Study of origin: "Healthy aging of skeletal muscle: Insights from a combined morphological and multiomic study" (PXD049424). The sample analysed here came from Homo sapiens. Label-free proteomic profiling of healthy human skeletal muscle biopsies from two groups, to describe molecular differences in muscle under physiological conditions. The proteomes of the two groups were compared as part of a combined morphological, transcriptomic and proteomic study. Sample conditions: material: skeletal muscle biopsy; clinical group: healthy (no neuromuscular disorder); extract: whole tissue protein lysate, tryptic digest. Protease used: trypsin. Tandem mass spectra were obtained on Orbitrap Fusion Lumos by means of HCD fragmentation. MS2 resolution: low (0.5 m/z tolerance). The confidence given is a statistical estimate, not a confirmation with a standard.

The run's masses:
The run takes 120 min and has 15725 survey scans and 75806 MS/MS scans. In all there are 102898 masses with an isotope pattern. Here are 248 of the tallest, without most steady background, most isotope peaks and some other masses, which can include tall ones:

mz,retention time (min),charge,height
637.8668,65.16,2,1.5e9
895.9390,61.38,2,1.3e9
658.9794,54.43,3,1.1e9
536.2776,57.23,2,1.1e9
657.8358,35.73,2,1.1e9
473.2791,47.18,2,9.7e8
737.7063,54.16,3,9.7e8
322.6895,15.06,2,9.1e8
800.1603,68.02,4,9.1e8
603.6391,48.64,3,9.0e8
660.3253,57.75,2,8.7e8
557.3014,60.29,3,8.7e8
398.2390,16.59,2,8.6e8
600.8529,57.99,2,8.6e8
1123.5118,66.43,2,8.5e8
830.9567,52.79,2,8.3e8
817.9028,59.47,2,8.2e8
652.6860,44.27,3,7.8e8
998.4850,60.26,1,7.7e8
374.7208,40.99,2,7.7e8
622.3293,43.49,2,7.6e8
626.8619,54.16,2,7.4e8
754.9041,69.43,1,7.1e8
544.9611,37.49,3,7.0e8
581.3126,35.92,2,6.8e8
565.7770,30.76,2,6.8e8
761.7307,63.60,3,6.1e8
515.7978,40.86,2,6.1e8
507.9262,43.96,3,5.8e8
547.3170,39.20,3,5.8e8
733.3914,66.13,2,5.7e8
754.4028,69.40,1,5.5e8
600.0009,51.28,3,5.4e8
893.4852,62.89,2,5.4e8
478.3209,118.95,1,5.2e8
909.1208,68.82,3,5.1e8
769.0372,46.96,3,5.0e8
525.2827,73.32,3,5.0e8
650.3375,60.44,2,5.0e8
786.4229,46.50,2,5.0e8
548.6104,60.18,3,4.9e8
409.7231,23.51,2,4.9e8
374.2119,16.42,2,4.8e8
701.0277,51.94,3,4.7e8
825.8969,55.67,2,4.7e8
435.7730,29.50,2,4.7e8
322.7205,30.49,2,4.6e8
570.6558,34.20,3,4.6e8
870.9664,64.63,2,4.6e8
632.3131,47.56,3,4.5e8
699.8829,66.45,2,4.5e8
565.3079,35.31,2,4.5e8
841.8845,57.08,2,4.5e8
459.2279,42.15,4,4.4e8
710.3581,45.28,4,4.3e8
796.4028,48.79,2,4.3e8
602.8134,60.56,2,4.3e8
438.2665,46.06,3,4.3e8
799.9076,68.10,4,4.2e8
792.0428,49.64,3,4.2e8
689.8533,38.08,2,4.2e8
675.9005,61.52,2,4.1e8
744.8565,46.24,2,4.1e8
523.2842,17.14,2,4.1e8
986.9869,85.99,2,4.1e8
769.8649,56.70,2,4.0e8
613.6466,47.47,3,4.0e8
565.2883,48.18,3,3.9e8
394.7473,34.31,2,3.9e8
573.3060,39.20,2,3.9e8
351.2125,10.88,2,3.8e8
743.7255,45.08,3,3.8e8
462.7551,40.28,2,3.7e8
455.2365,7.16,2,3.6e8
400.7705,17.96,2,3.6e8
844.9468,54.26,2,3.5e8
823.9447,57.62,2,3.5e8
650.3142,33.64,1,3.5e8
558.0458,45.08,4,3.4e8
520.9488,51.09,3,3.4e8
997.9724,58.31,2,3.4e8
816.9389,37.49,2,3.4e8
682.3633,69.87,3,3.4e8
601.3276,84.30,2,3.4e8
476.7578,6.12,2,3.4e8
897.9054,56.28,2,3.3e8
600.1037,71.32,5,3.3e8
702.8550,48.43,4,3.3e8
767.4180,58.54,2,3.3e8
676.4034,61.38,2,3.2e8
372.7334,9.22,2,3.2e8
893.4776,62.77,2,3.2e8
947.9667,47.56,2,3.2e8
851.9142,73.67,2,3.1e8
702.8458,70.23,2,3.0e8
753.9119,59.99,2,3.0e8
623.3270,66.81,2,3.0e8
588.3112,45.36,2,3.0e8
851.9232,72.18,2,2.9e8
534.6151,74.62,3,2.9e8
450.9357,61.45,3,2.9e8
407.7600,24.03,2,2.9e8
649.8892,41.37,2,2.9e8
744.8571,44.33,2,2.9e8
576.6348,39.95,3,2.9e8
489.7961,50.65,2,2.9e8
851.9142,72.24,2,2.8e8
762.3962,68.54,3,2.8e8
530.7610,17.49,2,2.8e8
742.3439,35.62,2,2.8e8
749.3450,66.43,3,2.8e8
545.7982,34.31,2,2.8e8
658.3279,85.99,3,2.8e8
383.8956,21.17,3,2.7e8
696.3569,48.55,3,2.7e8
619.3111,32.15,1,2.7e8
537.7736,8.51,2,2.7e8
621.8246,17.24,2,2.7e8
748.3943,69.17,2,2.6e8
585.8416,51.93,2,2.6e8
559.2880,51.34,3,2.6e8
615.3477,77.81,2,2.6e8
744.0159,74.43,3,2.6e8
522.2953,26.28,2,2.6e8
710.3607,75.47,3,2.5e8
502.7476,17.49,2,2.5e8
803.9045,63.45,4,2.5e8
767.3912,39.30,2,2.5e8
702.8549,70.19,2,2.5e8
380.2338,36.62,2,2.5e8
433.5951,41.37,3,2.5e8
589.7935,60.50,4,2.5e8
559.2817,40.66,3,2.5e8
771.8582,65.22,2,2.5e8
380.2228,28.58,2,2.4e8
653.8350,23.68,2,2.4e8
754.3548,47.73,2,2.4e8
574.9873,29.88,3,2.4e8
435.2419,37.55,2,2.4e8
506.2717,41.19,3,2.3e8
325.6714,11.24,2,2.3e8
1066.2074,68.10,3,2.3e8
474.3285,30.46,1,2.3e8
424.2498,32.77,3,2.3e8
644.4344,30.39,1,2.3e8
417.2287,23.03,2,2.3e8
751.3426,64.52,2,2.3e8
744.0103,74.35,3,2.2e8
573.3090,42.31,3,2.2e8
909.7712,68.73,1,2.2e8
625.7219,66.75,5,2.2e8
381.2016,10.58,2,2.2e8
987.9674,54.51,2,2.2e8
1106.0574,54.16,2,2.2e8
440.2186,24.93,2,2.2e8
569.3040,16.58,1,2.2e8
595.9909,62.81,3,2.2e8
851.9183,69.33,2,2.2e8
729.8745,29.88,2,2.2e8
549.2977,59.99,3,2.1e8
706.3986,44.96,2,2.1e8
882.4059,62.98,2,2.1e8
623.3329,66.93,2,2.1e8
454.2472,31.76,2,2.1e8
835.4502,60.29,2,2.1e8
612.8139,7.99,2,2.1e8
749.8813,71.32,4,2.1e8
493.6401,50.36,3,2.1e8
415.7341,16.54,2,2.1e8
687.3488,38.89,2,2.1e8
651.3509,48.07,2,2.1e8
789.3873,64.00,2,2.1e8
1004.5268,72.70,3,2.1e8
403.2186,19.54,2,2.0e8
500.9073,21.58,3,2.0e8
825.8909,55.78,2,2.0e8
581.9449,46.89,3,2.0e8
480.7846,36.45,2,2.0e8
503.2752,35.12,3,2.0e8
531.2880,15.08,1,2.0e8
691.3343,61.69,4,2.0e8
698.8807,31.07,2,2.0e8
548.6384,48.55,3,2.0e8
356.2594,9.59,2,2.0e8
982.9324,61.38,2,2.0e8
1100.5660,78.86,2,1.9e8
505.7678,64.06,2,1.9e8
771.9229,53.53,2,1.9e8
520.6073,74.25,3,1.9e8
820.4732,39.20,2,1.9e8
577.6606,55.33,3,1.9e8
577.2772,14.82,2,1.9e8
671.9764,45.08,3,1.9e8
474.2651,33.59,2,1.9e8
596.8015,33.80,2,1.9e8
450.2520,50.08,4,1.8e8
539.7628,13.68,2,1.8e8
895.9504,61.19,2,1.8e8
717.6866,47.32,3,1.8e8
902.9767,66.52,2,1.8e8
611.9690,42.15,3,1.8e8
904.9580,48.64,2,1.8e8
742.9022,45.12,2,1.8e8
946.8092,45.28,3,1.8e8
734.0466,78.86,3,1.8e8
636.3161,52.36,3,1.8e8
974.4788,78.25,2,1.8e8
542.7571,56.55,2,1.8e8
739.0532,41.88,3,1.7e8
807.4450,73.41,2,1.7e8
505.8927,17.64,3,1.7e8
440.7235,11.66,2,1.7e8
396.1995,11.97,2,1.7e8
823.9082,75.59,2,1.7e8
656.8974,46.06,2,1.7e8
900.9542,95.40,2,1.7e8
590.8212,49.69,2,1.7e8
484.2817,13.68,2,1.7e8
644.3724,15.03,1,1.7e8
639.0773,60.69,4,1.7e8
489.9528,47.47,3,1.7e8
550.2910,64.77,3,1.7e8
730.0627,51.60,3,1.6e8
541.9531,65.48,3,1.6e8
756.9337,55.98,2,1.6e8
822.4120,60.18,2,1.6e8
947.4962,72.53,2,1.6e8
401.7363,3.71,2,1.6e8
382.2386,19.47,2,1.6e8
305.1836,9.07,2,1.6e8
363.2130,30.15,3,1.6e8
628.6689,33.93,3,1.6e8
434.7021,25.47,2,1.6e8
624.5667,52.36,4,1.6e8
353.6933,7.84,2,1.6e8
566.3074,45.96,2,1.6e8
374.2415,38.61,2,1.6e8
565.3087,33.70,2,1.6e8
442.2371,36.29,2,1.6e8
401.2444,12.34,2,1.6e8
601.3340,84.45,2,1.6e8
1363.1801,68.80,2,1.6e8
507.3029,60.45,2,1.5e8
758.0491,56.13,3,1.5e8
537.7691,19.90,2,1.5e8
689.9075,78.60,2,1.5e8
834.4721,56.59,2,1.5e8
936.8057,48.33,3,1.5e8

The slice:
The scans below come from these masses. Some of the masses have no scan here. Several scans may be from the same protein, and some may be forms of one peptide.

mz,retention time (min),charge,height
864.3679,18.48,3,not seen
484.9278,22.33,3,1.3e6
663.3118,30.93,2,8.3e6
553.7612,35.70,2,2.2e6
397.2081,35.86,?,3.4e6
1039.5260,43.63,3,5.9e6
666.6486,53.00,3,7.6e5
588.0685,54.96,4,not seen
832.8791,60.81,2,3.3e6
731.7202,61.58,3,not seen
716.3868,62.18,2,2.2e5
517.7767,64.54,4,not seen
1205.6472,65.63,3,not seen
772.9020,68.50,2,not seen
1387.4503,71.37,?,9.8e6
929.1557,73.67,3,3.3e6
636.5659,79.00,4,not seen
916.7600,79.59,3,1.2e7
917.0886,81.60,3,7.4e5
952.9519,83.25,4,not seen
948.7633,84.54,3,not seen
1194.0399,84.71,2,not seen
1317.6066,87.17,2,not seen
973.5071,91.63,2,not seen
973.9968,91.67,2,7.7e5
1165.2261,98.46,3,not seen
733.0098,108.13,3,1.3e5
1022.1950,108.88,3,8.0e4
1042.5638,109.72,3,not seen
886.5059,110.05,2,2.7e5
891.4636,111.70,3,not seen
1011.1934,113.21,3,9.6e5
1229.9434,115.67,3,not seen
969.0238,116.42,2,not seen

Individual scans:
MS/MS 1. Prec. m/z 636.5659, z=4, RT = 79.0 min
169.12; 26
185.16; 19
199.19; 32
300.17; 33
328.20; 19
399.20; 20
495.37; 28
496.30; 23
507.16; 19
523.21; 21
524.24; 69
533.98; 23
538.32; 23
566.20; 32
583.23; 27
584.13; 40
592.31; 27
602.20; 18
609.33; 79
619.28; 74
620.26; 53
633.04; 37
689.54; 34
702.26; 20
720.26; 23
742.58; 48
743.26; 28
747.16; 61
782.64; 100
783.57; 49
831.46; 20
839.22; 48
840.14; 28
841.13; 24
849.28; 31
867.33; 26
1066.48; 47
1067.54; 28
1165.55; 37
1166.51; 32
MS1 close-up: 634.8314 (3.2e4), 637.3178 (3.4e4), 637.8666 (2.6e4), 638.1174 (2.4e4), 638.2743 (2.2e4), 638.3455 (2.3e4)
Best match: no reliable match

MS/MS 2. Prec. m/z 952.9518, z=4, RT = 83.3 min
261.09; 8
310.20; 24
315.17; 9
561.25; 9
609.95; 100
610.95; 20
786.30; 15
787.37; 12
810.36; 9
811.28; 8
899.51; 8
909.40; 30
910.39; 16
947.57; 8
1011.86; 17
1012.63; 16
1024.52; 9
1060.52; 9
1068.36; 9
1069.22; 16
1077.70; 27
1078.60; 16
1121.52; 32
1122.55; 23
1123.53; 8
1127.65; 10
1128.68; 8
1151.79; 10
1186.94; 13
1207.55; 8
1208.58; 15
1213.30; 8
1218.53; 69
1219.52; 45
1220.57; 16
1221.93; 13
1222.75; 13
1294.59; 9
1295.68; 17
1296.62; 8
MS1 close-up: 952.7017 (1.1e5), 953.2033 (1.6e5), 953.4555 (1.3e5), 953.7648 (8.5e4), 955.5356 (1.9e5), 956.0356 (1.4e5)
Best match: EMLTTQAERFSKEEVDQMFAAFPPDVTGNLDYK with an M+1 precursor - 80% or EMLTTQAERFSKEEVDQ[Deamidated]MFAAFPPDVTGNLDYK - 5%
Protein: Myosin regulatory light chain 2, ventricular/cardiac muscle isoform (MYL2, P10916)
Marked peaks (best match): 609.95: y11^2; 1218.53: y11; 1219.52: y11 isotope; 1121.52: y10; 909.40: y8; 1077.70: b18^2; 310.20: y2; 1122.55: y10 isotope; 1011.86: b17^2 or y26^3; 1295.68: b22^2; 910.39: y8 isotope; 1221.93: b21^2; 1186.94: b20^2; 561.25: y10^2; 1024.52: y9; 1060.52: b9; 810.36: y7; 1068.36: b18-H2O^2; 1294.59: b11; 1213.30: b21-H2O^2; 261.09: b2; 1207.55: b10

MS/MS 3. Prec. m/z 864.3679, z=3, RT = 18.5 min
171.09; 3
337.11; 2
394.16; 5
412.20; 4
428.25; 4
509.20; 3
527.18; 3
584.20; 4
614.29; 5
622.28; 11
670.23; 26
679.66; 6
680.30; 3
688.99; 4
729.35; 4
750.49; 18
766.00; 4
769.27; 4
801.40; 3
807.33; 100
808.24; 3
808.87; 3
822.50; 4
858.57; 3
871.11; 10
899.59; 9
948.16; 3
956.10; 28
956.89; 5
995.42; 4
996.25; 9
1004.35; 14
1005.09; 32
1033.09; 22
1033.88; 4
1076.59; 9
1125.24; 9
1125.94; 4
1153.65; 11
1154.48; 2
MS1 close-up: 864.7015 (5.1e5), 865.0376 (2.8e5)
Best match: GDP[Oxidation]GPSGPP[Oxidation]GPP[Oxidation]GDDGERGDDGEVGPR - 70%
Protein: Collagen alpha-1(V) chain (COL5A1, P20908), if the peptide is right
Marked peaks: 807.33: y25^3; 956.10: y19^2; 670.23: y20^3; 1033.09: y21^2; 750.49: y23^3; 1004.35: y20^2; 622.28: y12^2; 1153.65: y24^2; 871.11: y17^2; 899.59: y18^2; 996.25: y20-NH3^2; 1125.24: y23^2; 1076.59: y22^2; 679.66: y13^2; 614.29: y6; 995.42: y20-H2O^2; 766.00: y15^2; 428.25: y4; 412.20: a5; 584.20: b7; 729.35: y7; 822.50: y16^2; 509.20: b6-H2O; 858.57: precursor-H2O^3; 527.18: b6

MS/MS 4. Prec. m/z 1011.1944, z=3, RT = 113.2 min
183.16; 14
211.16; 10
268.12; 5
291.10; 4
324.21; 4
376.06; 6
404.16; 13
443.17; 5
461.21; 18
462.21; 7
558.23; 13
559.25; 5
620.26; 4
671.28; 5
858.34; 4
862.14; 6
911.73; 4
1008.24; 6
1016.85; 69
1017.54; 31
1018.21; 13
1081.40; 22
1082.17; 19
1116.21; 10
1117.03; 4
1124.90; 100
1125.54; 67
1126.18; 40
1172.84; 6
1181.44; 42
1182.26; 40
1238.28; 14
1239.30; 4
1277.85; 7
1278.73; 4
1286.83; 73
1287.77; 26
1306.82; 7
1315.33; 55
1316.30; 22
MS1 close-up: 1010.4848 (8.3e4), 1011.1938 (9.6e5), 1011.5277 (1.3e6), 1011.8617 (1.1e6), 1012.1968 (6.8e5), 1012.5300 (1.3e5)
Best match: unassigned

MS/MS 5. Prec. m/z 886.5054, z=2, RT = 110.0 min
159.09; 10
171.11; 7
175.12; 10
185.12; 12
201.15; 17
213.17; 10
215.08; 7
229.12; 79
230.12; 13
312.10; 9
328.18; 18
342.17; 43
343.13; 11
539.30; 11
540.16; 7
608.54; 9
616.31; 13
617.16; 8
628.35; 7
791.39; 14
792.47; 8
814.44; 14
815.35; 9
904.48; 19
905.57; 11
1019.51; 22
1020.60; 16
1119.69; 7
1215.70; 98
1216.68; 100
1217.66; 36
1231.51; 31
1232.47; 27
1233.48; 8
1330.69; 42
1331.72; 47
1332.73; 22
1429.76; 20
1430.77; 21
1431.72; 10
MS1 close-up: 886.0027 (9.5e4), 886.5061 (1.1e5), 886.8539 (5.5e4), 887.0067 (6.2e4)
Best match: none found

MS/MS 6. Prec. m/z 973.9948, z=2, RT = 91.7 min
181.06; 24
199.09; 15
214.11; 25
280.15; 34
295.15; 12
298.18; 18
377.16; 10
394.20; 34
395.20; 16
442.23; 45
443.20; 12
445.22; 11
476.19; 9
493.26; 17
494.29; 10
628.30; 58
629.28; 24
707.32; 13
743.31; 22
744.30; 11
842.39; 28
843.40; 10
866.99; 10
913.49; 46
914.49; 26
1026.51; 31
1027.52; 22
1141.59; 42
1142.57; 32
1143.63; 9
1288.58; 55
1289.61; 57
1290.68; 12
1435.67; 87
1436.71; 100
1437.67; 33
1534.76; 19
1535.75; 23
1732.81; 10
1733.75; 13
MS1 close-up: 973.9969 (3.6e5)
Best match: VN[Deamidated]PTVFFDIAVDGEPLGR - 45% or VNPTVFFDIAVDGEPLGR with an M+1 precursor - 35%
Protein: Peptidyl-prolyl cis-trans isomerase A (PPIA, P62937), if the peptide is right
Marked peaks (best match): 1435.67: y13; 628.30: y6; 1288.58: y12; 913.49: y9; 442.23: y4; 1141.59: y11; 1142.57: y11 isotope; 1026.51: y10; 842.39: y8; 914.49: y9 isotope; 214.11: y2-H2O; 629.28: y6 isotope; 1027.52: y10 isotope; 743.31: y7; 1534.76: y14; 443.20: y4 isotope; 295.15: b3-NH3; 744.30: y7 isotope; 843.40: y8 isotope; 866.99: y16^2; 1732.81: y16

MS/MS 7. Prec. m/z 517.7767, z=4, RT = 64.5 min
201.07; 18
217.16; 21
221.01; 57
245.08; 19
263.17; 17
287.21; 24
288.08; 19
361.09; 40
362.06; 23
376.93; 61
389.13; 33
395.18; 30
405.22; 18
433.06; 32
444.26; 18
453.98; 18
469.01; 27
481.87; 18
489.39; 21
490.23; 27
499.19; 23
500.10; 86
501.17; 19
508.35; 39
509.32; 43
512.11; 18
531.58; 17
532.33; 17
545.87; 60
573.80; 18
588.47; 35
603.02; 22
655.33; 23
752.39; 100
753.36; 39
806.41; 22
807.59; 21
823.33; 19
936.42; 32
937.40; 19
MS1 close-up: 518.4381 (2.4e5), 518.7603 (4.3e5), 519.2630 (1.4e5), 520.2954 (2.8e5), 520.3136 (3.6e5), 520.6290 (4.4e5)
Best match: no confident match

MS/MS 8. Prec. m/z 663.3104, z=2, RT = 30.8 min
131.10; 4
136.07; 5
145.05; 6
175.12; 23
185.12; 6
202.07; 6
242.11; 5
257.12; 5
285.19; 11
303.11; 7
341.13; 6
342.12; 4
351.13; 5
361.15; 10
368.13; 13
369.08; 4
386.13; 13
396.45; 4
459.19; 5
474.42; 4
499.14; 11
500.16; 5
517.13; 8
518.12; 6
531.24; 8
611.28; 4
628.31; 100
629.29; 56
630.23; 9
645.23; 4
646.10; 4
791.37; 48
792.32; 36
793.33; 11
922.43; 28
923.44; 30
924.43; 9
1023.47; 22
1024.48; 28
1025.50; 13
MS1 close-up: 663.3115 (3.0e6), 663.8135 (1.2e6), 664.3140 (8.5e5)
Best match: no peptide assigned

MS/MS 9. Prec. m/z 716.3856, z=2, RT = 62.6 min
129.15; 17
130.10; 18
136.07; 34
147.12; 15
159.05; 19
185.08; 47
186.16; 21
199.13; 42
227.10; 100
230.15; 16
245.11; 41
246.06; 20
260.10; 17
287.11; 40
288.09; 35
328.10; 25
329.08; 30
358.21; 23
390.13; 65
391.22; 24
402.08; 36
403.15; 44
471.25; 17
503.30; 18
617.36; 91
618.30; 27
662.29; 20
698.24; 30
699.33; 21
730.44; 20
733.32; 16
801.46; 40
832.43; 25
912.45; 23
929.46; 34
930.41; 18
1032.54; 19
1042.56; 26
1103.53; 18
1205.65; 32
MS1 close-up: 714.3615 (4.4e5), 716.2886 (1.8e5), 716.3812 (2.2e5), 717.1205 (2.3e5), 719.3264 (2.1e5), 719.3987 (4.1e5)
Best match: PEYLQALPEMLK - 99%
Protein: Glutathione S-transferase Mu 2 (GSTM2, P28161)
Marked peaks: 227.10: b2; 617.36: y5; 390.13: b3; 199.13: a2; 801.46: y7; 136.07: imm(Y); 929.46: y8; 1205.65: y10; 618.30: y5 isotope; 1042.56: y9; 391.22: y3; 912.45: b8; 730.44: y6; 930.41: y8 isotope; 130.10: y1-NH3; 503.30: b4; 129.15: y1-H2O; 260.10: y2; 147.12: y1

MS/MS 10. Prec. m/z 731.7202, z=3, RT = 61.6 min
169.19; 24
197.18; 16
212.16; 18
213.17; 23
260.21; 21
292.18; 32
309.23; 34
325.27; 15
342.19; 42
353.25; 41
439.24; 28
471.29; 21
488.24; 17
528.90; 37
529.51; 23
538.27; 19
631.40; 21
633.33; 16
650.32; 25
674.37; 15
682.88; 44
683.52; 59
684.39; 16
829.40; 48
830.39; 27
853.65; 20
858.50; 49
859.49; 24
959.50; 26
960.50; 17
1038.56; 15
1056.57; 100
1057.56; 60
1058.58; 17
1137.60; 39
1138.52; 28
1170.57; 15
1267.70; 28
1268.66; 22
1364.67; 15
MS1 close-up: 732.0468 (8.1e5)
Best match: YKPVPDEPPNPTNIEEILK - 99%
Protein: Tropomodulin-4 (TMOD4, Q9NZQ9)
Marked peaks: 1056.57: y9; 1057.56: y9 isotope; 858.50: y7; 829.40: b7; 682.88: y12^2; 1137.60: b10; 528.90: y9^2; 292.18: b2; 1267.70: y11; 1138.52: b10 isotope; 830.39: b7 isotope; 959.50: y8; 859.49: y7 isotope; 1268.66: y11 isotope; 471.29: b4-NH3; 260.21: y2; 631.40: y5; 853.65: y15^2; 488.24: b4; 960.50: y8 isotope; 1364.67: y12; 1038.56: y9-H2O; 674.37: y12-NH3^2 or y12-H2O^2; 1170.57: y10

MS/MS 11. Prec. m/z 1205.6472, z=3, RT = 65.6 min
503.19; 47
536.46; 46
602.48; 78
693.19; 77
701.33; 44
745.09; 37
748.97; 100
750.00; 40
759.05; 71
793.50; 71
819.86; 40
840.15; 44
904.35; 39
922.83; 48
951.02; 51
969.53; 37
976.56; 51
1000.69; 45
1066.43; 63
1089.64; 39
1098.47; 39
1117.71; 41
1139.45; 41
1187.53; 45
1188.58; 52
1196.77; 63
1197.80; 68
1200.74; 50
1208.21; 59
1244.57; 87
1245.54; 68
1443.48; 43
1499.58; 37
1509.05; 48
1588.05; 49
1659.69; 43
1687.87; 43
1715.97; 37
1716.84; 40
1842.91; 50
Best match: RKPVLPALTINPTIAEGPSPTSEGASEANLVDLQ[Deamidated]K - 50% or RKPVLPALTINPTIAEGPSPTSEGASEAN[Deamidated]LVDLQK - 30%
Positional isomers that this scan does not fully resolve.
Protein: Dual specificity mitogen-activated protein kinase kinase 2 (MAP2K2, P36507), if the peptide is right
Marked peaks (best match): 602.48: b11^2; 793.50: b15^2; 1188.58: y11; 951.02: y19^2; 976.56: b9; 922.83: y18^2; 701.33: b13^2; 1659.69: y16; 1117.71: y10; 1089.64: b10

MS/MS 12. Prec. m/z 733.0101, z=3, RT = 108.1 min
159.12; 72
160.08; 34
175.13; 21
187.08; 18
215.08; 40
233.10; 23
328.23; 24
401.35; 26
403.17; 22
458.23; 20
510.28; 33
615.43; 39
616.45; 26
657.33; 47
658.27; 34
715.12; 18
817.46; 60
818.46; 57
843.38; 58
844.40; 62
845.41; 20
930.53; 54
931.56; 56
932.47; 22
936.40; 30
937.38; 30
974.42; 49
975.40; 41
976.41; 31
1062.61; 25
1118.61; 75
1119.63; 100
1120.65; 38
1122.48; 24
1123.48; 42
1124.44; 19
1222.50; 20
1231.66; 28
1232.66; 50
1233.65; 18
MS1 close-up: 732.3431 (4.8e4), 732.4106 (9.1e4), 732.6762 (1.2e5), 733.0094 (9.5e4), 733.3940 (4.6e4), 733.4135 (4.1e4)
Best match: KMDVADFEWVMWFTSFR with an M+2 precursor - 99%
Protein: Protein-cysteine N-palmitoyltransferase HHAT-like protein (HHATL, Q9HCP6)
Marked peaks: 159.12: imm(W); 843.38: y6; 974.42: y7; 657.33: y5; 510.28: y4; 937.38: b15^2; 936.40: b8; 1122.48: b9; 175.13: y1

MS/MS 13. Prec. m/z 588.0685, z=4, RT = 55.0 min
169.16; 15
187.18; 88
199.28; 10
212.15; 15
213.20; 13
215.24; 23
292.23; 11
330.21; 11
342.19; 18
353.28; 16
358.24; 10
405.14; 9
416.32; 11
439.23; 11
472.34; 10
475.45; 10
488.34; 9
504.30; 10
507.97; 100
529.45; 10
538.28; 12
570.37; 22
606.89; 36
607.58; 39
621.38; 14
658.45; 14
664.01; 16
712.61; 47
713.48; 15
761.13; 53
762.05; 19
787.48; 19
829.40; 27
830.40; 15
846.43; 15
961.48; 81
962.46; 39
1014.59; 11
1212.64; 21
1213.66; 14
Relative to scan 10, this peptide measures about 156.11 Da heavier. Recurring here: scan 10's b2, b4 and b7. Moved by the same mass, divided by the ion's charge: scan 10's y2 to 416.32 (y3 here), y5 to 787.48 (y6 here), y7 to 1014.59 (y8 here), y9 to 1212.64 (y10 here), y9^2 to 606.89 (y10^2 here).
Best match: YKPVPDEPPNPTNIEEILKR - 99%
Protein: Tropomodulin-4 (TMOD4, Q9NZQ9)
Marked peaks: 507.97: y13^3 or y8^2; 761.13: y13^2; 712.61: y12^2; 606.89: y10^2; 829.40: b7; 1212.64: y10; 787.48: y6; 664.01: y11^2; 846.43: b15^2; 830.40: b7 isotope; 621.38: y16^3; 1213.66: y10 isotope; 658.45: y5; 416.32: y3; 292.23: b2; 1014.59: y8; 475.45: y12^3; 529.45: y4; 405.14: y10^3; 488.34: b4

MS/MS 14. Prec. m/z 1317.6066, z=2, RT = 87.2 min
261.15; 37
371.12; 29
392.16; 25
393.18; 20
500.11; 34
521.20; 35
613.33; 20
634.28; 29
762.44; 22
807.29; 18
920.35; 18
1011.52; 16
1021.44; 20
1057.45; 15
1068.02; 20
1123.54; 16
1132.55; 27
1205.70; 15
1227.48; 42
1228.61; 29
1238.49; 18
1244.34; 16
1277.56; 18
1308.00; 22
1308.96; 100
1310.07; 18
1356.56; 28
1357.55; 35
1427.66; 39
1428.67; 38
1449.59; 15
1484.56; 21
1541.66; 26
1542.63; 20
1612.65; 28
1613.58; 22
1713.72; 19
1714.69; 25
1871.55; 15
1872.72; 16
Best match: ELEELSERLEEAGGASAGQR[Deamidated]EGC[Carbamidomethyl]R - 40%
Protein: Myosin-7B (MYH7B, A7E2Y1), if the peptide is right
Marked peaks: 1308.96: precursor-H2O^2; 521.20: y4; 1357.55: b11; 1228.61: b10; 392.16: y3; 1021.44: y9; 1277.56: y13; 807.29: b15^2; 1057.45: b20^2

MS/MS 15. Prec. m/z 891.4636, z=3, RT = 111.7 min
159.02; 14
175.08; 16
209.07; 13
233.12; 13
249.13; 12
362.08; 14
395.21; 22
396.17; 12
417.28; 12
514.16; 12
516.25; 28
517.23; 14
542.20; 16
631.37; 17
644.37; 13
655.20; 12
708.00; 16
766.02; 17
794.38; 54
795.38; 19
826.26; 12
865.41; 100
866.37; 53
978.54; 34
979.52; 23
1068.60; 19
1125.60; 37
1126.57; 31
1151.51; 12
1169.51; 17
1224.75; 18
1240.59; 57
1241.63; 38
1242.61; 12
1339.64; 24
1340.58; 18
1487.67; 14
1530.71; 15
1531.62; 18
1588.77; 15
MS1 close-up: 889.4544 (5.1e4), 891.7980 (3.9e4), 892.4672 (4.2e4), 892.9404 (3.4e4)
Best match: QPWFLGDKITFVDFIAYDVLER - 90%
Protein: Glutathione S-transferase Mu 2 (GSTM2, P28161)
Marked peaks: 865.41: y7; 1240.59: y10; 794.38: y6; 866.37: y7 isotope; 1241.63: y10 isotope; 1125.60: y9; 978.54: y8; 1126.57: y9 isotope; 516.25: y4; 1339.64: y11; 979.52: y8 isotope; 395.21: b3-NH3; 795.38: y6 isotope; 1068.60: b9-NH3; 1340.58: y11 isotope; 1531.62: b13-NH3 isotope; 631.37: y5; 1169.51: b10-NH3; 708.00: b12-H2O^2; 542.20: b4-NH3; 175.08: y1; 1530.71: b13-NH3; 159.02: imm(W); 644.37: a5; 209.07: b2-NH3 or y3^2; 417.28: y3

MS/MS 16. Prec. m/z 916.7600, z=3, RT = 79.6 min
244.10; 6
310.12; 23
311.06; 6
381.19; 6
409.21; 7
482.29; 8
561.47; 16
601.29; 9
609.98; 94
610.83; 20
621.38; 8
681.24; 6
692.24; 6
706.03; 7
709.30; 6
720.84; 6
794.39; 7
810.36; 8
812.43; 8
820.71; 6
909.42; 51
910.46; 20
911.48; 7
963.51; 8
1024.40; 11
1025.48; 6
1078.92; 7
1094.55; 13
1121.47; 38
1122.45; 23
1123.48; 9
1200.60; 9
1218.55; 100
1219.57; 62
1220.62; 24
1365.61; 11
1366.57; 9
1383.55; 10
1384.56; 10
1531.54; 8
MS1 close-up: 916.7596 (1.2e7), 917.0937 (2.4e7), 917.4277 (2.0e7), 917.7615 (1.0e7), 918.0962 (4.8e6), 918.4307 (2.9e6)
Best match: FSKEEVDQMFAAFPPDVTGNLDYK - 90%
Protein: Myosin regulatory light chain 2, ventricular/cardiac muscle isoform (MYL2, P10916)
Marked peaks: 1218.55: y11; 609.98: y11^2; 1219.57: y11 isotope; 909.42: y8; 1121.47: y10; 310.12: y2; 1122.45: y10 isotope; 910.46: y8 isotope; 561.47: y10^2; 1094.55: b9; 1024.40: y9; 1365.61: y12; 1383.55: b12; 1384.56: b12 isotope; 1366.57: y12 isotope; 1200.60: y11-H2O; 482.29: b8^2; 810.36: y7; 963.51: b8; 1025.48: y9 isotope; 709.30: y6

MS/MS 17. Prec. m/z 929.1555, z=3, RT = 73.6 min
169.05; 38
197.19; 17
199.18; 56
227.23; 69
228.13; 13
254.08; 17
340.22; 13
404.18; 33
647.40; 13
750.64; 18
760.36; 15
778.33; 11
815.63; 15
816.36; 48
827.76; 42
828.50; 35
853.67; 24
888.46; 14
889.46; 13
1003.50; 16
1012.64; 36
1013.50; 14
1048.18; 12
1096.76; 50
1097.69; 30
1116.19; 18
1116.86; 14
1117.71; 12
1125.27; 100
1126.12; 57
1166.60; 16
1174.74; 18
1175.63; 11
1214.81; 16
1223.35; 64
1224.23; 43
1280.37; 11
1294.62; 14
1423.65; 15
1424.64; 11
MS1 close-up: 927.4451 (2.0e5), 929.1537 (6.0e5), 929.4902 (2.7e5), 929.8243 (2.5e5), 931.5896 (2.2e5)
Best match: LILPVGPAGGNQMLEQYDKLQDGSIK with an M+1 precursor - 80% or LILPVGPAGGN[Deamidated]QMLEQYDKLQDGSIK - 5%
Protein: Protein-L-isoaspartate(D-aspartate) O-methyltransferase (PCMT1, P22061)
Marked peaks (best match): 1125.27: y21^2; 227.23: b2; 1223.35: y23^2; 199.18: a2; 1096.76: y20^2; 1012.64: y18^2; 404.18: y4; 853.67: y24^3; 1174.74: y22^2; 750.64: y21^3; 1116.19: y21-H2O^2; 1003.50: y9; 1166.60: y10; 1423.65: y12; 760.36: y7; 1294.62: y11; 888.46: y8; 647.40: y6; 340.22: b3; 1048.18: y19^2; 1424.64: y12 isotope

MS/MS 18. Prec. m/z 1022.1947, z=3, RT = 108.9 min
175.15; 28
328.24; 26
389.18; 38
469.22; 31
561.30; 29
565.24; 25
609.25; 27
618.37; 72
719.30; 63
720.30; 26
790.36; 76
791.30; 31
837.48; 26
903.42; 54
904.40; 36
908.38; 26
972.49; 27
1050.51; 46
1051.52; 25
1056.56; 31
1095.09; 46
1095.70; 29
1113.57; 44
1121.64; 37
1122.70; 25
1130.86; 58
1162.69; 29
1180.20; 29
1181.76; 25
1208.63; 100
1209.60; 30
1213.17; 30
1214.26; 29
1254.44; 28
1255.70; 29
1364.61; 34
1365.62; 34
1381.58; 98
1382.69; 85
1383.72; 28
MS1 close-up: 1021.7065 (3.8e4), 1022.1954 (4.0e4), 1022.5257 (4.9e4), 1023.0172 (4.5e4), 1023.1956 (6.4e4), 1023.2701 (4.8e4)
Best match: AGNILLGEDGSVQIADFGVSAFLATGGDITR - 90%
Protein: Serine/threonine-protein kinase OSR1 (OXSR1, O95747)
Marked peaks: 1208.63: y12; 790.36: y8; 618.37: y6; 719.30: y7; 903.42: y9; 1050.51: y10; 389.18: y3; 1121.64: y11; 904.40: y9 isotope; 1364.61: y14; 1365.62: y14 isotope; 791.30: y8 isotope; 469.22: b5; 1209.60: y12 isotope; 561.30: y5; 175.15: y1; 1254.44: b13; 972.49: b20^2; 720.30: y7 isotope; 328.24: a4; 1051.52: y10 isotope; 1122.70: y11 isotope; 565.24: b6-NH3

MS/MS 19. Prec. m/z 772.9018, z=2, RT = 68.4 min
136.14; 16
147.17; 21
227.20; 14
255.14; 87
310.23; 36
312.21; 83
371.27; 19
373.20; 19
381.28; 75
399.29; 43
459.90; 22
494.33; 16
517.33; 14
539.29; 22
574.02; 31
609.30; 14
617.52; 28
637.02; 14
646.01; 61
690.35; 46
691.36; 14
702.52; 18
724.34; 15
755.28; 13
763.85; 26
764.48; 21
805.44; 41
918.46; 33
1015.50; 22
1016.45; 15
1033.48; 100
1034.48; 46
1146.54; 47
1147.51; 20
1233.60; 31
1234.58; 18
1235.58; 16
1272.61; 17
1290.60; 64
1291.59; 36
Best match: [Formyl]-LLGSIEIDHTQYK - 90%
Protein: Myosin-4 (MYH4, Q9Y623)
Marked peaks: 1033.48: y8; 255.14: b2; 312.21: b3; 381.28: b4-H2O; 1290.60: y11; 646.01: y11^2; 1146.54: y9; 1034.48: y8 isotope; 399.29: b4; 310.23: y2; 1291.59: y11 isotope; 1233.60: y10; 574.02: y9^2; 617.52: y10^2; 763.85: precursor-H2O^2; 1015.50: y8-H2O; 539.29: y4; 147.17: y1; 1147.51: y9 isotope; 371.27: a4; 702.52: y12^2; 1234.58: y10 isotope; 1272.61: y11-H2O; 136.14: imm(Y); 494.33: b5-H2O; 227.20: a2; 517.33: y8^2; 637.02: y11-H2O^2

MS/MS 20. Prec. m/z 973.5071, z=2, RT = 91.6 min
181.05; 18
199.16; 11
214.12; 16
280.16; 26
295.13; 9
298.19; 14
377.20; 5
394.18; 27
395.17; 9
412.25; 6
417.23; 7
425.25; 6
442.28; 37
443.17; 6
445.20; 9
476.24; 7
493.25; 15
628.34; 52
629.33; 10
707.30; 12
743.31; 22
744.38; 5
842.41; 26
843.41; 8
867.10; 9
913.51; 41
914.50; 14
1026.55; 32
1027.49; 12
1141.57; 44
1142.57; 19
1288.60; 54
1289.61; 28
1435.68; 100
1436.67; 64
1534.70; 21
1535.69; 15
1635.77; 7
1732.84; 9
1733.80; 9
Best match: VNPTVFFDIAVDGEPLGR - 99%
Protein: Peptidyl-prolyl cis-trans isomerase A (PPIA, P62937)
Marked peaks: 1435.68: y13; 1436.67: y13 isotope; 1288.60: y12; 628.34: y6; 1141.57: y11; 913.51: y9; 442.28: y4; 1026.55: y10; 1289.61: y12 isotope; 394.18: b4-H2O; 842.41: y8; 743.31: y7; 1534.70: y14; 1142.57: y11 isotope; 214.12: b2; 493.25: b5-H2O; 1535.69: y14 isotope; 914.50: y9 isotope; 1027.49: y10 isotope; 629.33: y6 isotope; 867.10: y16^2; 1733.80: y16 isotope; 1732.84: y16; 843.41: y8 isotope; 1635.77: y15; 412.25: b4; 425.25: y4-NH3; 443.17: y4 isotope; 744.38: y7 isotope

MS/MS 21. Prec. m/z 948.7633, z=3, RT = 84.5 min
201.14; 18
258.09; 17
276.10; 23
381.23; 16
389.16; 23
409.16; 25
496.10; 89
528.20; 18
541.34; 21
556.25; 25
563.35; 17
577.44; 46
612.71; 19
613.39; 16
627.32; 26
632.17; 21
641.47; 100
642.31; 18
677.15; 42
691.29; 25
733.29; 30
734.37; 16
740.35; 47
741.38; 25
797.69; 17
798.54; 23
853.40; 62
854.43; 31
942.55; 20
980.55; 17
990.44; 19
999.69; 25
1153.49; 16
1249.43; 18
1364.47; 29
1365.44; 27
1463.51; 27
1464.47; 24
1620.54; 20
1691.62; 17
Best match: IGSGFLSGGGGTGSSGGSGSGGGGSGGGGGGGSSGRR with an M+1 precursor - 40%
Protein: Zinc finger protein 281 (ZNF281, Q9Y2X9), if the peptide is right
Marked peaks: 496.10: b12^2; 740.35: b19^2; 733.29: y8; 691.29: a8; 541.34: y22^3; 258.09: b3; 1691.62: y23-NH3; 734.37: y8 isotope

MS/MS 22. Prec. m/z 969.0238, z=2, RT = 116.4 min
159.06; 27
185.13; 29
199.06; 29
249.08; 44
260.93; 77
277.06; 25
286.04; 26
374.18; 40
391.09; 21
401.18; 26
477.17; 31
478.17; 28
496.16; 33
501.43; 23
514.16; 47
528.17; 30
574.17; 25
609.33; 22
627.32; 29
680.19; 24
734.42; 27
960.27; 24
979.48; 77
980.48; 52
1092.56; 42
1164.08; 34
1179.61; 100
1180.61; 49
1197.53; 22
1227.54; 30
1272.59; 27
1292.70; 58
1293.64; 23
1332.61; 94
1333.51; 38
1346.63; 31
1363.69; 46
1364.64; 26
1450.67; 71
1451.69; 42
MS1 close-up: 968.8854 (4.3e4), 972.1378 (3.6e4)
Best match: MELLSALSLGELALSFSR - 99%
Protein: Trimeric intracellular cation channel type A (TMEM38A, Q9H6F2)
Marked peaks: 1179.61: y11; 260.93: b2; 979.48: y9; 1450.67: y14; 1292.70: y12; 980.48: y9 isotope; 1180.61: y11 isotope; 1363.69: y13; 1092.56: y10; 1451.69: y14 isotope; 374.18: b3; 496.16: y4; 627.32: b6-H2O; 1364.64: y13 isotope; 574.17: b5; 680.19: y6; 960.27: precursor-H2O^2; 1293.64: y12 isotope; 609.33: y5; 391.09: y3-H2O

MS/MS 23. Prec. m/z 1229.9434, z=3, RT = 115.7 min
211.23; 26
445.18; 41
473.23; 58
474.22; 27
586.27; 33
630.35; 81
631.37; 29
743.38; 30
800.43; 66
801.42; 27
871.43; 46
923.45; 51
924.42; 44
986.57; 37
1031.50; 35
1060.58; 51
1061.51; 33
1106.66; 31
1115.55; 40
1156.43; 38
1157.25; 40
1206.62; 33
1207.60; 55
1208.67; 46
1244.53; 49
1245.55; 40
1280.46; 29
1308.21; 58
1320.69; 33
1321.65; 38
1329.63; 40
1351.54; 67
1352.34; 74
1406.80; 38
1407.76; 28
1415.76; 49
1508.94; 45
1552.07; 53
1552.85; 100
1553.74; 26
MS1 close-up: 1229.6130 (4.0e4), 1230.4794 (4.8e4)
Best match: M[Oxidation]DPLISWQSGFVTGTFDLQEVLFHGGSSFTVLR - 90%
Protein: Protein-cysteine N-palmitoyltransferase HHAT-like protein (HHATL, Q9HCP6)
Marked peaks: 1351.54: y25^2; 473.23: b4; 1207.60: y11; 1552.07: y28^2; 923.45: y9; 1060.58: y10; 1208.67: y11 isotope; 1156.43: y21^2; 1061.51: y10 isotope; 1320.69: y12; 586.27: b5

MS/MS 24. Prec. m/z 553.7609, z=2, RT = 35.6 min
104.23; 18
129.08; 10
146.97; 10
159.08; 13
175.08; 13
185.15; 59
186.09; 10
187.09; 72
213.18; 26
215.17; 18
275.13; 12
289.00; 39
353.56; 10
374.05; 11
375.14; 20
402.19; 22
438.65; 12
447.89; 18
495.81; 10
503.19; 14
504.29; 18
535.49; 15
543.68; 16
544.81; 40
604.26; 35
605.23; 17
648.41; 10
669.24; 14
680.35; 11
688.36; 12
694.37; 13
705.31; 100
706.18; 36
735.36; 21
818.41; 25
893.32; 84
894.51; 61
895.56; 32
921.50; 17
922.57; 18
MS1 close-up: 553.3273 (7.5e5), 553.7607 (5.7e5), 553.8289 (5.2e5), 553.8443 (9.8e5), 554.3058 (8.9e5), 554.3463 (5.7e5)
Best match: [Formyl]-EMLTTQAER - 85%
Protein: Myosin regulatory light chain 2, ventricular/cardiac muscle isoform (MYL2, P10916)
Marked peaks: 705.31: y6; 544.81: precursor-H2O^2; 289.00: b2; 706.18: y6 isotope; 604.26: y5; 818.41: y7; 402.19: b3; 375.14: y3; 605.23: y5 isotope; 503.19: y4 or b4; 175.08: y1; 374.05: a3

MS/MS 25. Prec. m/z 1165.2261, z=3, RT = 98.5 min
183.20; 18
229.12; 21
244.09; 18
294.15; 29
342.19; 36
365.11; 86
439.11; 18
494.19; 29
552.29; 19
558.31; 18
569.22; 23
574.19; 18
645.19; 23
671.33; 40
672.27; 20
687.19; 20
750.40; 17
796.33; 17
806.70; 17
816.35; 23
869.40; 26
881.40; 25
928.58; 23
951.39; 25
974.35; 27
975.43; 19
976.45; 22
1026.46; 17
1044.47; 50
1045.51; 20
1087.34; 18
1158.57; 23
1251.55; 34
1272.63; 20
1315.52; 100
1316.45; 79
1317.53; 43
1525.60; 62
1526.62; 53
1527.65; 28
Best match: SNDKELEEVNLNNIQDIPIPMLSELC[Trioxidation]EAM[Oxidation]K - 90%
Protein: Tropomodulin-4 (TMOD4, Q9NZQ9)
Marked peaks: 1315.52: y11; 365.11: y3; 1316.45: y11 isotope; 1525.60: y13; 1526.62: y13 isotope; 1044.47: b9; 1251.55: b22-H2O^2; 294.15: y2; 494.19: y4; 974.35: y8; 816.35: b7; 928.58: b16^2; 1158.57: b10; 645.19: y5; 976.45: b17-NH3^2 or b17-H2O^2; 1045.51: b9 isotope; 687.19: b6; 975.43: y8 isotope; 574.19: b5; 183.20: y3^2; 1087.34: y9; 1026.46: b9-H2O; 750.40: b13^2

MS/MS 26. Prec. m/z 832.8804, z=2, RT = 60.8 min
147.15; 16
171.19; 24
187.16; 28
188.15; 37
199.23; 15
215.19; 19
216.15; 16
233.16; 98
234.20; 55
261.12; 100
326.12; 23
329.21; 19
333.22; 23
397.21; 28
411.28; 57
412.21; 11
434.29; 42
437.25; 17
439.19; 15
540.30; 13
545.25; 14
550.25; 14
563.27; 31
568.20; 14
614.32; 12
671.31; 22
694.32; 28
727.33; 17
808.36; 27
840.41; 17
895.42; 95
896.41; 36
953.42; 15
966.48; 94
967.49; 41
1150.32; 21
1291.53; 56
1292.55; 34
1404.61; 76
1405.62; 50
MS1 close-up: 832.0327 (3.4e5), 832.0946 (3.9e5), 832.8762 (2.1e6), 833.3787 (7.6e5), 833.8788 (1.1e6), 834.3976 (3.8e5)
Best match: MEIN[Ammonia-loss]DLASNMETVSK - 70%
Protein: Myosin-4 (MYH4, Q9Y623), if the peptide is right
Marked peaks: 261.12: b2; 233.16: a2; 895.42: y8; 966.48: y9; 1404.61: y13; 1291.53: y12; 234.20: y2; 1405.62: y13 isotope; 434.29: y4; 967.49: y9 isotope; 896.41: y8 isotope; 1292.55: y12 isotope; 563.27: y5; 694.32: y6; 808.36: y7; 333.22: y3; 671.31: a6; 840.41: b8-NH3; 147.15: y1; 953.42: b9-H2O; 439.19: y8-H2O^2; 545.25: y5-H2O; 568.20: b5-H2O; 540.30: y10^2

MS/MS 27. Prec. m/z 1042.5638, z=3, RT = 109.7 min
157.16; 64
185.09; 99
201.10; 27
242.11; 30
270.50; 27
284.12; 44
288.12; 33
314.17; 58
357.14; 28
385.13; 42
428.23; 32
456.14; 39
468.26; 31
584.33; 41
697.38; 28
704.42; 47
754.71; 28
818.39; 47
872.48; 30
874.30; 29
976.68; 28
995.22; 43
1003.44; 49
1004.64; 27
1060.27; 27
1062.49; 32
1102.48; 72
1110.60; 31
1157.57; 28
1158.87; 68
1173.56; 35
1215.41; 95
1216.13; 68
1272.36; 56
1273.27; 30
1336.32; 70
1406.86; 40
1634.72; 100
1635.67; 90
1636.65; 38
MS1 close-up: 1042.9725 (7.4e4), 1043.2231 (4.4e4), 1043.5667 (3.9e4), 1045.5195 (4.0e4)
Best match: ALEAAQIIIDVLQLPMSKEELVEESQTK - 90%
Protein: Pseudouridine-5'-phosphatase (PUDP, Q08623)
Marked peaks: 1634.72: y14; 185.09: b2; 1215.41: y21^2; 1635.67: y14 isotope; 1102.48: y19^2; 1158.87: y20^2; 157.16: a2; 314.17: b3; 818.39: y14^2; 995.22: y17^2; 385.13: b4; 584.33: b6; 1406.86: y25^2; 456.14: b5; 1173.56: y10-H2O; 1062.49: y9; 874.30: y15^2; 357.14: a4; 697.38: b7

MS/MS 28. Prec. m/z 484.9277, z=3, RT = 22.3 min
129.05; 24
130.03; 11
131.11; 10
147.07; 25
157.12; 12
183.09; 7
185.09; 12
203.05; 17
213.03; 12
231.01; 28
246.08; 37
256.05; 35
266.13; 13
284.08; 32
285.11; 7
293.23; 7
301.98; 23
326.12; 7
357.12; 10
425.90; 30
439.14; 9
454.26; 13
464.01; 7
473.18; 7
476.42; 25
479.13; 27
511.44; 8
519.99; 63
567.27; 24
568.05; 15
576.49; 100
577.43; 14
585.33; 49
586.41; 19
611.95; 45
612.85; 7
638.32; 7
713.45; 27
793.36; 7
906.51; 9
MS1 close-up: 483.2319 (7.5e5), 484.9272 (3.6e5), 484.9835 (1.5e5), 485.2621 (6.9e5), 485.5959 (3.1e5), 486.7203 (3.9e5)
Best match: [Formyl]-DSALSTHKPIEVK - 75% or DS[Formyl]ALSTHKPIEVK - 10%
Positional isomers that this scan does not fully resolve.
Protein: Isoform 2 of LIM domain-binding protein 3 (LDB3, O75112-2) (or a close relative)
Marked peaks (best match): 576.49: y10^2; 519.99: y9^2; 585.33: y5; 611.95: y11^2; 246.08: y2; 284.08: b3-H2O or y7^3; 425.90: y7^2 or b8-H2O^2; 231.01: b2; 479.13: precursor-H2O^3; 713.45: y6; 147.07: y1; 476.42: y8^2; 567.27: y5-H2O or y10-H2O^2; 129.05: y1-H2O; 301.98: b3 or b6^2; 586.41: y5 isotope; 203.05: a2; 213.03: b2-H2O; 357.12: y6^2 or y3-H2O

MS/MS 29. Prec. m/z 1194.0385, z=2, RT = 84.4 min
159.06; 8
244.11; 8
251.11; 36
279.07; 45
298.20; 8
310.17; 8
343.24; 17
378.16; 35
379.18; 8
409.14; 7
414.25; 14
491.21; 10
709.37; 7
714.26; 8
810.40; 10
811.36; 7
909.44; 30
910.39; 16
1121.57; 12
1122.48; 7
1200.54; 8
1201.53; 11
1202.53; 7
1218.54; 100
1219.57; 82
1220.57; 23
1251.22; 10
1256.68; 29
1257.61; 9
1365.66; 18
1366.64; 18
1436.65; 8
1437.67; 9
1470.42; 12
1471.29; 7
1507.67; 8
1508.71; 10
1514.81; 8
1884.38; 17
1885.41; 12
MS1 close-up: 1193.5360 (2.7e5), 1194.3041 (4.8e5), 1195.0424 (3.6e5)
Best match: EEVDQ[Deamidated]MFAAFPPDVTGNLDYK - 20% or EEVDQMFAAFPPDVTGN[Deamidated]LDYK - 15% or EEVDQMFAAFPPDVTGNLDYK with an M+1 precursor - 10%
Protein: Myosin regulatory light chain 2, ventricular/cardiac muscle isoform (MYL2, P10916), if the peptide is right
Marked peaks (best match): 1218.54: y11; 1219.57: y11 isotope; 909.44: y8; 1366.64: y12 isotope; 1365.66: y12; 910.39: y8 isotope; 1121.57: y10; 1201.53: y11-NH3; 810.40: y7; 1507.67: y14; 1436.65: y13; 310.17: y2; 1200.54: y11-H2O; 1122.48: y10 isotope; 1202.53: y11-NH3 isotope; 811.36: y7 isotope; 709.37: y6

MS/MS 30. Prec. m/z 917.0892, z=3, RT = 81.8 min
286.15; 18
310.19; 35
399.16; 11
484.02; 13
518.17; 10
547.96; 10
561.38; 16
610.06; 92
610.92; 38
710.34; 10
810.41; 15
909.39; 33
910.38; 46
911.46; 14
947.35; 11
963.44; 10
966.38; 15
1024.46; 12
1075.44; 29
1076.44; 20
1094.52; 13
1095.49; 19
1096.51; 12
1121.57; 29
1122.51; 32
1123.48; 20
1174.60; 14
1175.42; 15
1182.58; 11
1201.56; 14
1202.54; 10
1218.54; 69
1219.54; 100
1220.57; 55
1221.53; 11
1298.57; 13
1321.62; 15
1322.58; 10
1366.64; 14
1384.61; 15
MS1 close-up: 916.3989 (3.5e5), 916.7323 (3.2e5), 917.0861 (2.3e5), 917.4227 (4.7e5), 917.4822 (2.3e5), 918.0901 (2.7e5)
Best match: FSKEEVDQ[Deamidated]MFAAFPPDVTGNLDYK - 35% or FSKEEVDQMFAAFPPDVTGN[Deamidated]LDYK - 20%
Positional isomers that this scan does not fully resolve.
Protein: Myosin regulatory light chain 2, ventricular/cardiac muscle isoform (MYL2, P10916), if the peptide is right
Marked peaks (best match): 610.06: y11^2; 1218.54: y11; 310.19: y2; 909.39: y8; 1121.57: y10; 1095.49: b9; 561.38: y10^2; 810.41: y7; 1384.61: b12; 1366.64: b12-H2O; 1201.56: y11-NH3; 1096.51: b9 isotope; 1024.46: y9; 947.35: b8-NH3; 1202.54: y11-NH3 isotope

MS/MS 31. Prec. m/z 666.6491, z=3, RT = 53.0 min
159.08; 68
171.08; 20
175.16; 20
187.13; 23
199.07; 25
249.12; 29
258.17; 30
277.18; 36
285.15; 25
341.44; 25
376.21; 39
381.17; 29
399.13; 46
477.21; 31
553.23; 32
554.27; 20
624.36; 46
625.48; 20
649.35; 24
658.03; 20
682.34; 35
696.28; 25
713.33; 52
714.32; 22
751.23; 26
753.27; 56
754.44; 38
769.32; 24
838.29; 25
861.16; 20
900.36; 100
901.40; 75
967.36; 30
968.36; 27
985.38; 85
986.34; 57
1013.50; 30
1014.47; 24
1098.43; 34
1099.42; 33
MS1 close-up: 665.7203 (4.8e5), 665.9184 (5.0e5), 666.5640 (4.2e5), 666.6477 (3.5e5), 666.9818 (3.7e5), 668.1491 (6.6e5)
Best match: HFNPGESSEIFEFTTQK - 99%
Protein: Voltage-dependent calcium channel gamma-1 subunit (CACNG1, Q06432)
Marked peaks: 900.36: y7; 985.38: b9; 986.34: b9 isotope; 753.27: y6; 624.36: y5; 399.13: b3; 376.21: y3; 277.18: b5^2; 682.34: b6; 1098.43: b10; 553.23: b5; 477.21: y4; 1013.50: y8; 258.17: y2-NH3; 967.36: b9-H2O; 381.17: b3-H2O; 751.23: b7-H2O; 285.15: b2; 838.29: b8-H2O; 769.32: b7; 1014.47: y8 isotope; 625.48: y5 isotope

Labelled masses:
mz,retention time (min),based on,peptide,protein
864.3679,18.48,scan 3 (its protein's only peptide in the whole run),GDP[Oxidation]GPSGPP[Oxidation]GPP[Oxidation]GDDGERGDDGEVGPR (uncertain),"COL5A1, if the peptide is right (rests on one peptide)"
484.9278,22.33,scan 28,[Formyl]-DSALSTHKPIEVK (site uncertain),LDB3 (or a close relative)
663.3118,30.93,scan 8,unassigned,-
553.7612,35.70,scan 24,[Formyl]-EMLTTQAER,MYL2
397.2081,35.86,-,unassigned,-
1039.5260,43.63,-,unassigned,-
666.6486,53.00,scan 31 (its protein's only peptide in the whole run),HFNPGESSEIFEFTTQK,CACNG1 (rests on one peptide)
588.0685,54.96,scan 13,YKPVPDEPPNPTNIEEILKR,TMOD4
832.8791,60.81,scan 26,MEIN[Ammonia-loss]DLASNMETVSK (uncertain),"MYH4, if the peptide is right"
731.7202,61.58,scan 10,YKPVPDEPPNPTNIEEILK,TMOD4
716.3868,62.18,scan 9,PEYLQALPEMLK,GSTM2
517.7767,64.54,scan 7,unassigned,-
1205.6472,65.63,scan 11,RKPVLPALTINPTIAEGPSPTSEGASEANLVDLQ[Deamidated]K (only a guess),"MAP2K2, if the peptide is right"
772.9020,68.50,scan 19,[Formyl]-LLGSIEIDHTQYK,MYH4
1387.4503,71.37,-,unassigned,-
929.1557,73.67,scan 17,LILPVGPAGGNQMLEQYDKLQDGSIK with an M+1 precursor (modification uncertain),PCMT1
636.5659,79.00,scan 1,unassigned,-
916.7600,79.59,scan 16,FSKEEVDQMFAAFPPDVTGNLDYK,MYL2
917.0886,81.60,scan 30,FSKEEVDQ[Deamidated]MFAAFPPDVTGNLDYK (only a guess),"MYL2, if the peptide is right"
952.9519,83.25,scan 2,EMLTTQAERFSKEEVDQMFAAFPPDVTGNLDYK with an M+1 precursor (modification uncertain),MYL2
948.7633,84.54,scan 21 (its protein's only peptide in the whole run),IGSGFLSGGGGTGSSGGSGSGGGGSGGGGGGGSSGRR with an M+1 precursor (only a guess),"ZNF281, if the peptide is right (rests on one peptide)"
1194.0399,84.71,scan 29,EEVDQ[Deamidated]MFAAFPPDVTGNLDYK (only a guess),"MYL2, if the peptide is right"
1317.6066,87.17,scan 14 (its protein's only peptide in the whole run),ELEELSERLEEAGGASAGQR[Deamidated]EGC[Carbamidomethyl]R (only a guess),"MYH7B, if the peptide is right (rests on one peptide)"
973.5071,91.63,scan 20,VNPTVFFDIAVDGEPLGR,PPIA
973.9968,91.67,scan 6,VN[Deamidated]PTVFFDIAVDGEPLGR (only a guess),"PPIA, if the peptide is right"
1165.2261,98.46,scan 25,SNDKELEEVNLNNIQDIPIPMLSELC[Trioxidation]EAM[Oxidation]K,TMOD4
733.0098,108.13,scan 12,KMDVADFEWVMWFTSFR with an M+2 precursor,HHATL
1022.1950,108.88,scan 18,AGNILLGEDGSVQIADFGVSAFLATGGDITR,OXSR1
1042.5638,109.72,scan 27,ALEAAQIIIDVLQLPMSKEELVEESQTK,PUDP
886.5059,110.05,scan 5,unassigned,-
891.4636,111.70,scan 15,QPWFLGDKITFVDFIAYDVLER,GSTM2
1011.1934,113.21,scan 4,unassigned,-
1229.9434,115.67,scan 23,M[Oxidation]DPLISWQSGFVTGTFDLQEVLFHGGSSFTVLR,HHATL
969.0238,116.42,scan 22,MELLSALSLGELALSFSR,TMEM38A

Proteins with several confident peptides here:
- Scans 2, 16 and 24: 3 peptides of Myosin regulatory light chain 2, ventricular/cardiac muscle isoform (MYL2, P10916). These scans cover residues 121-153 of its 166 residues. Scans 29 and 30 may belong here too.
- Scans 9 and 15: 2 peptides of Glutathione S-transferase Mu 2 (GSTM2, P28161). These scans cover residues 125-136 and 145-166 of its 218 residues.
- Scans 10, 13 and 25: 3 peptides of Tropomodulin-4 (TMOD4, Q9NZQ9). These scans cover residues 170-189 and 192-221 of its 345 residues.
- Scans 12 and 23: 2 peptides of Protein-cysteine N-palmitoyltransferase HHAT-like protein (HHATL, Q9HCP6). These scans cover residues 57-73 and 154-186 of its 504 residues.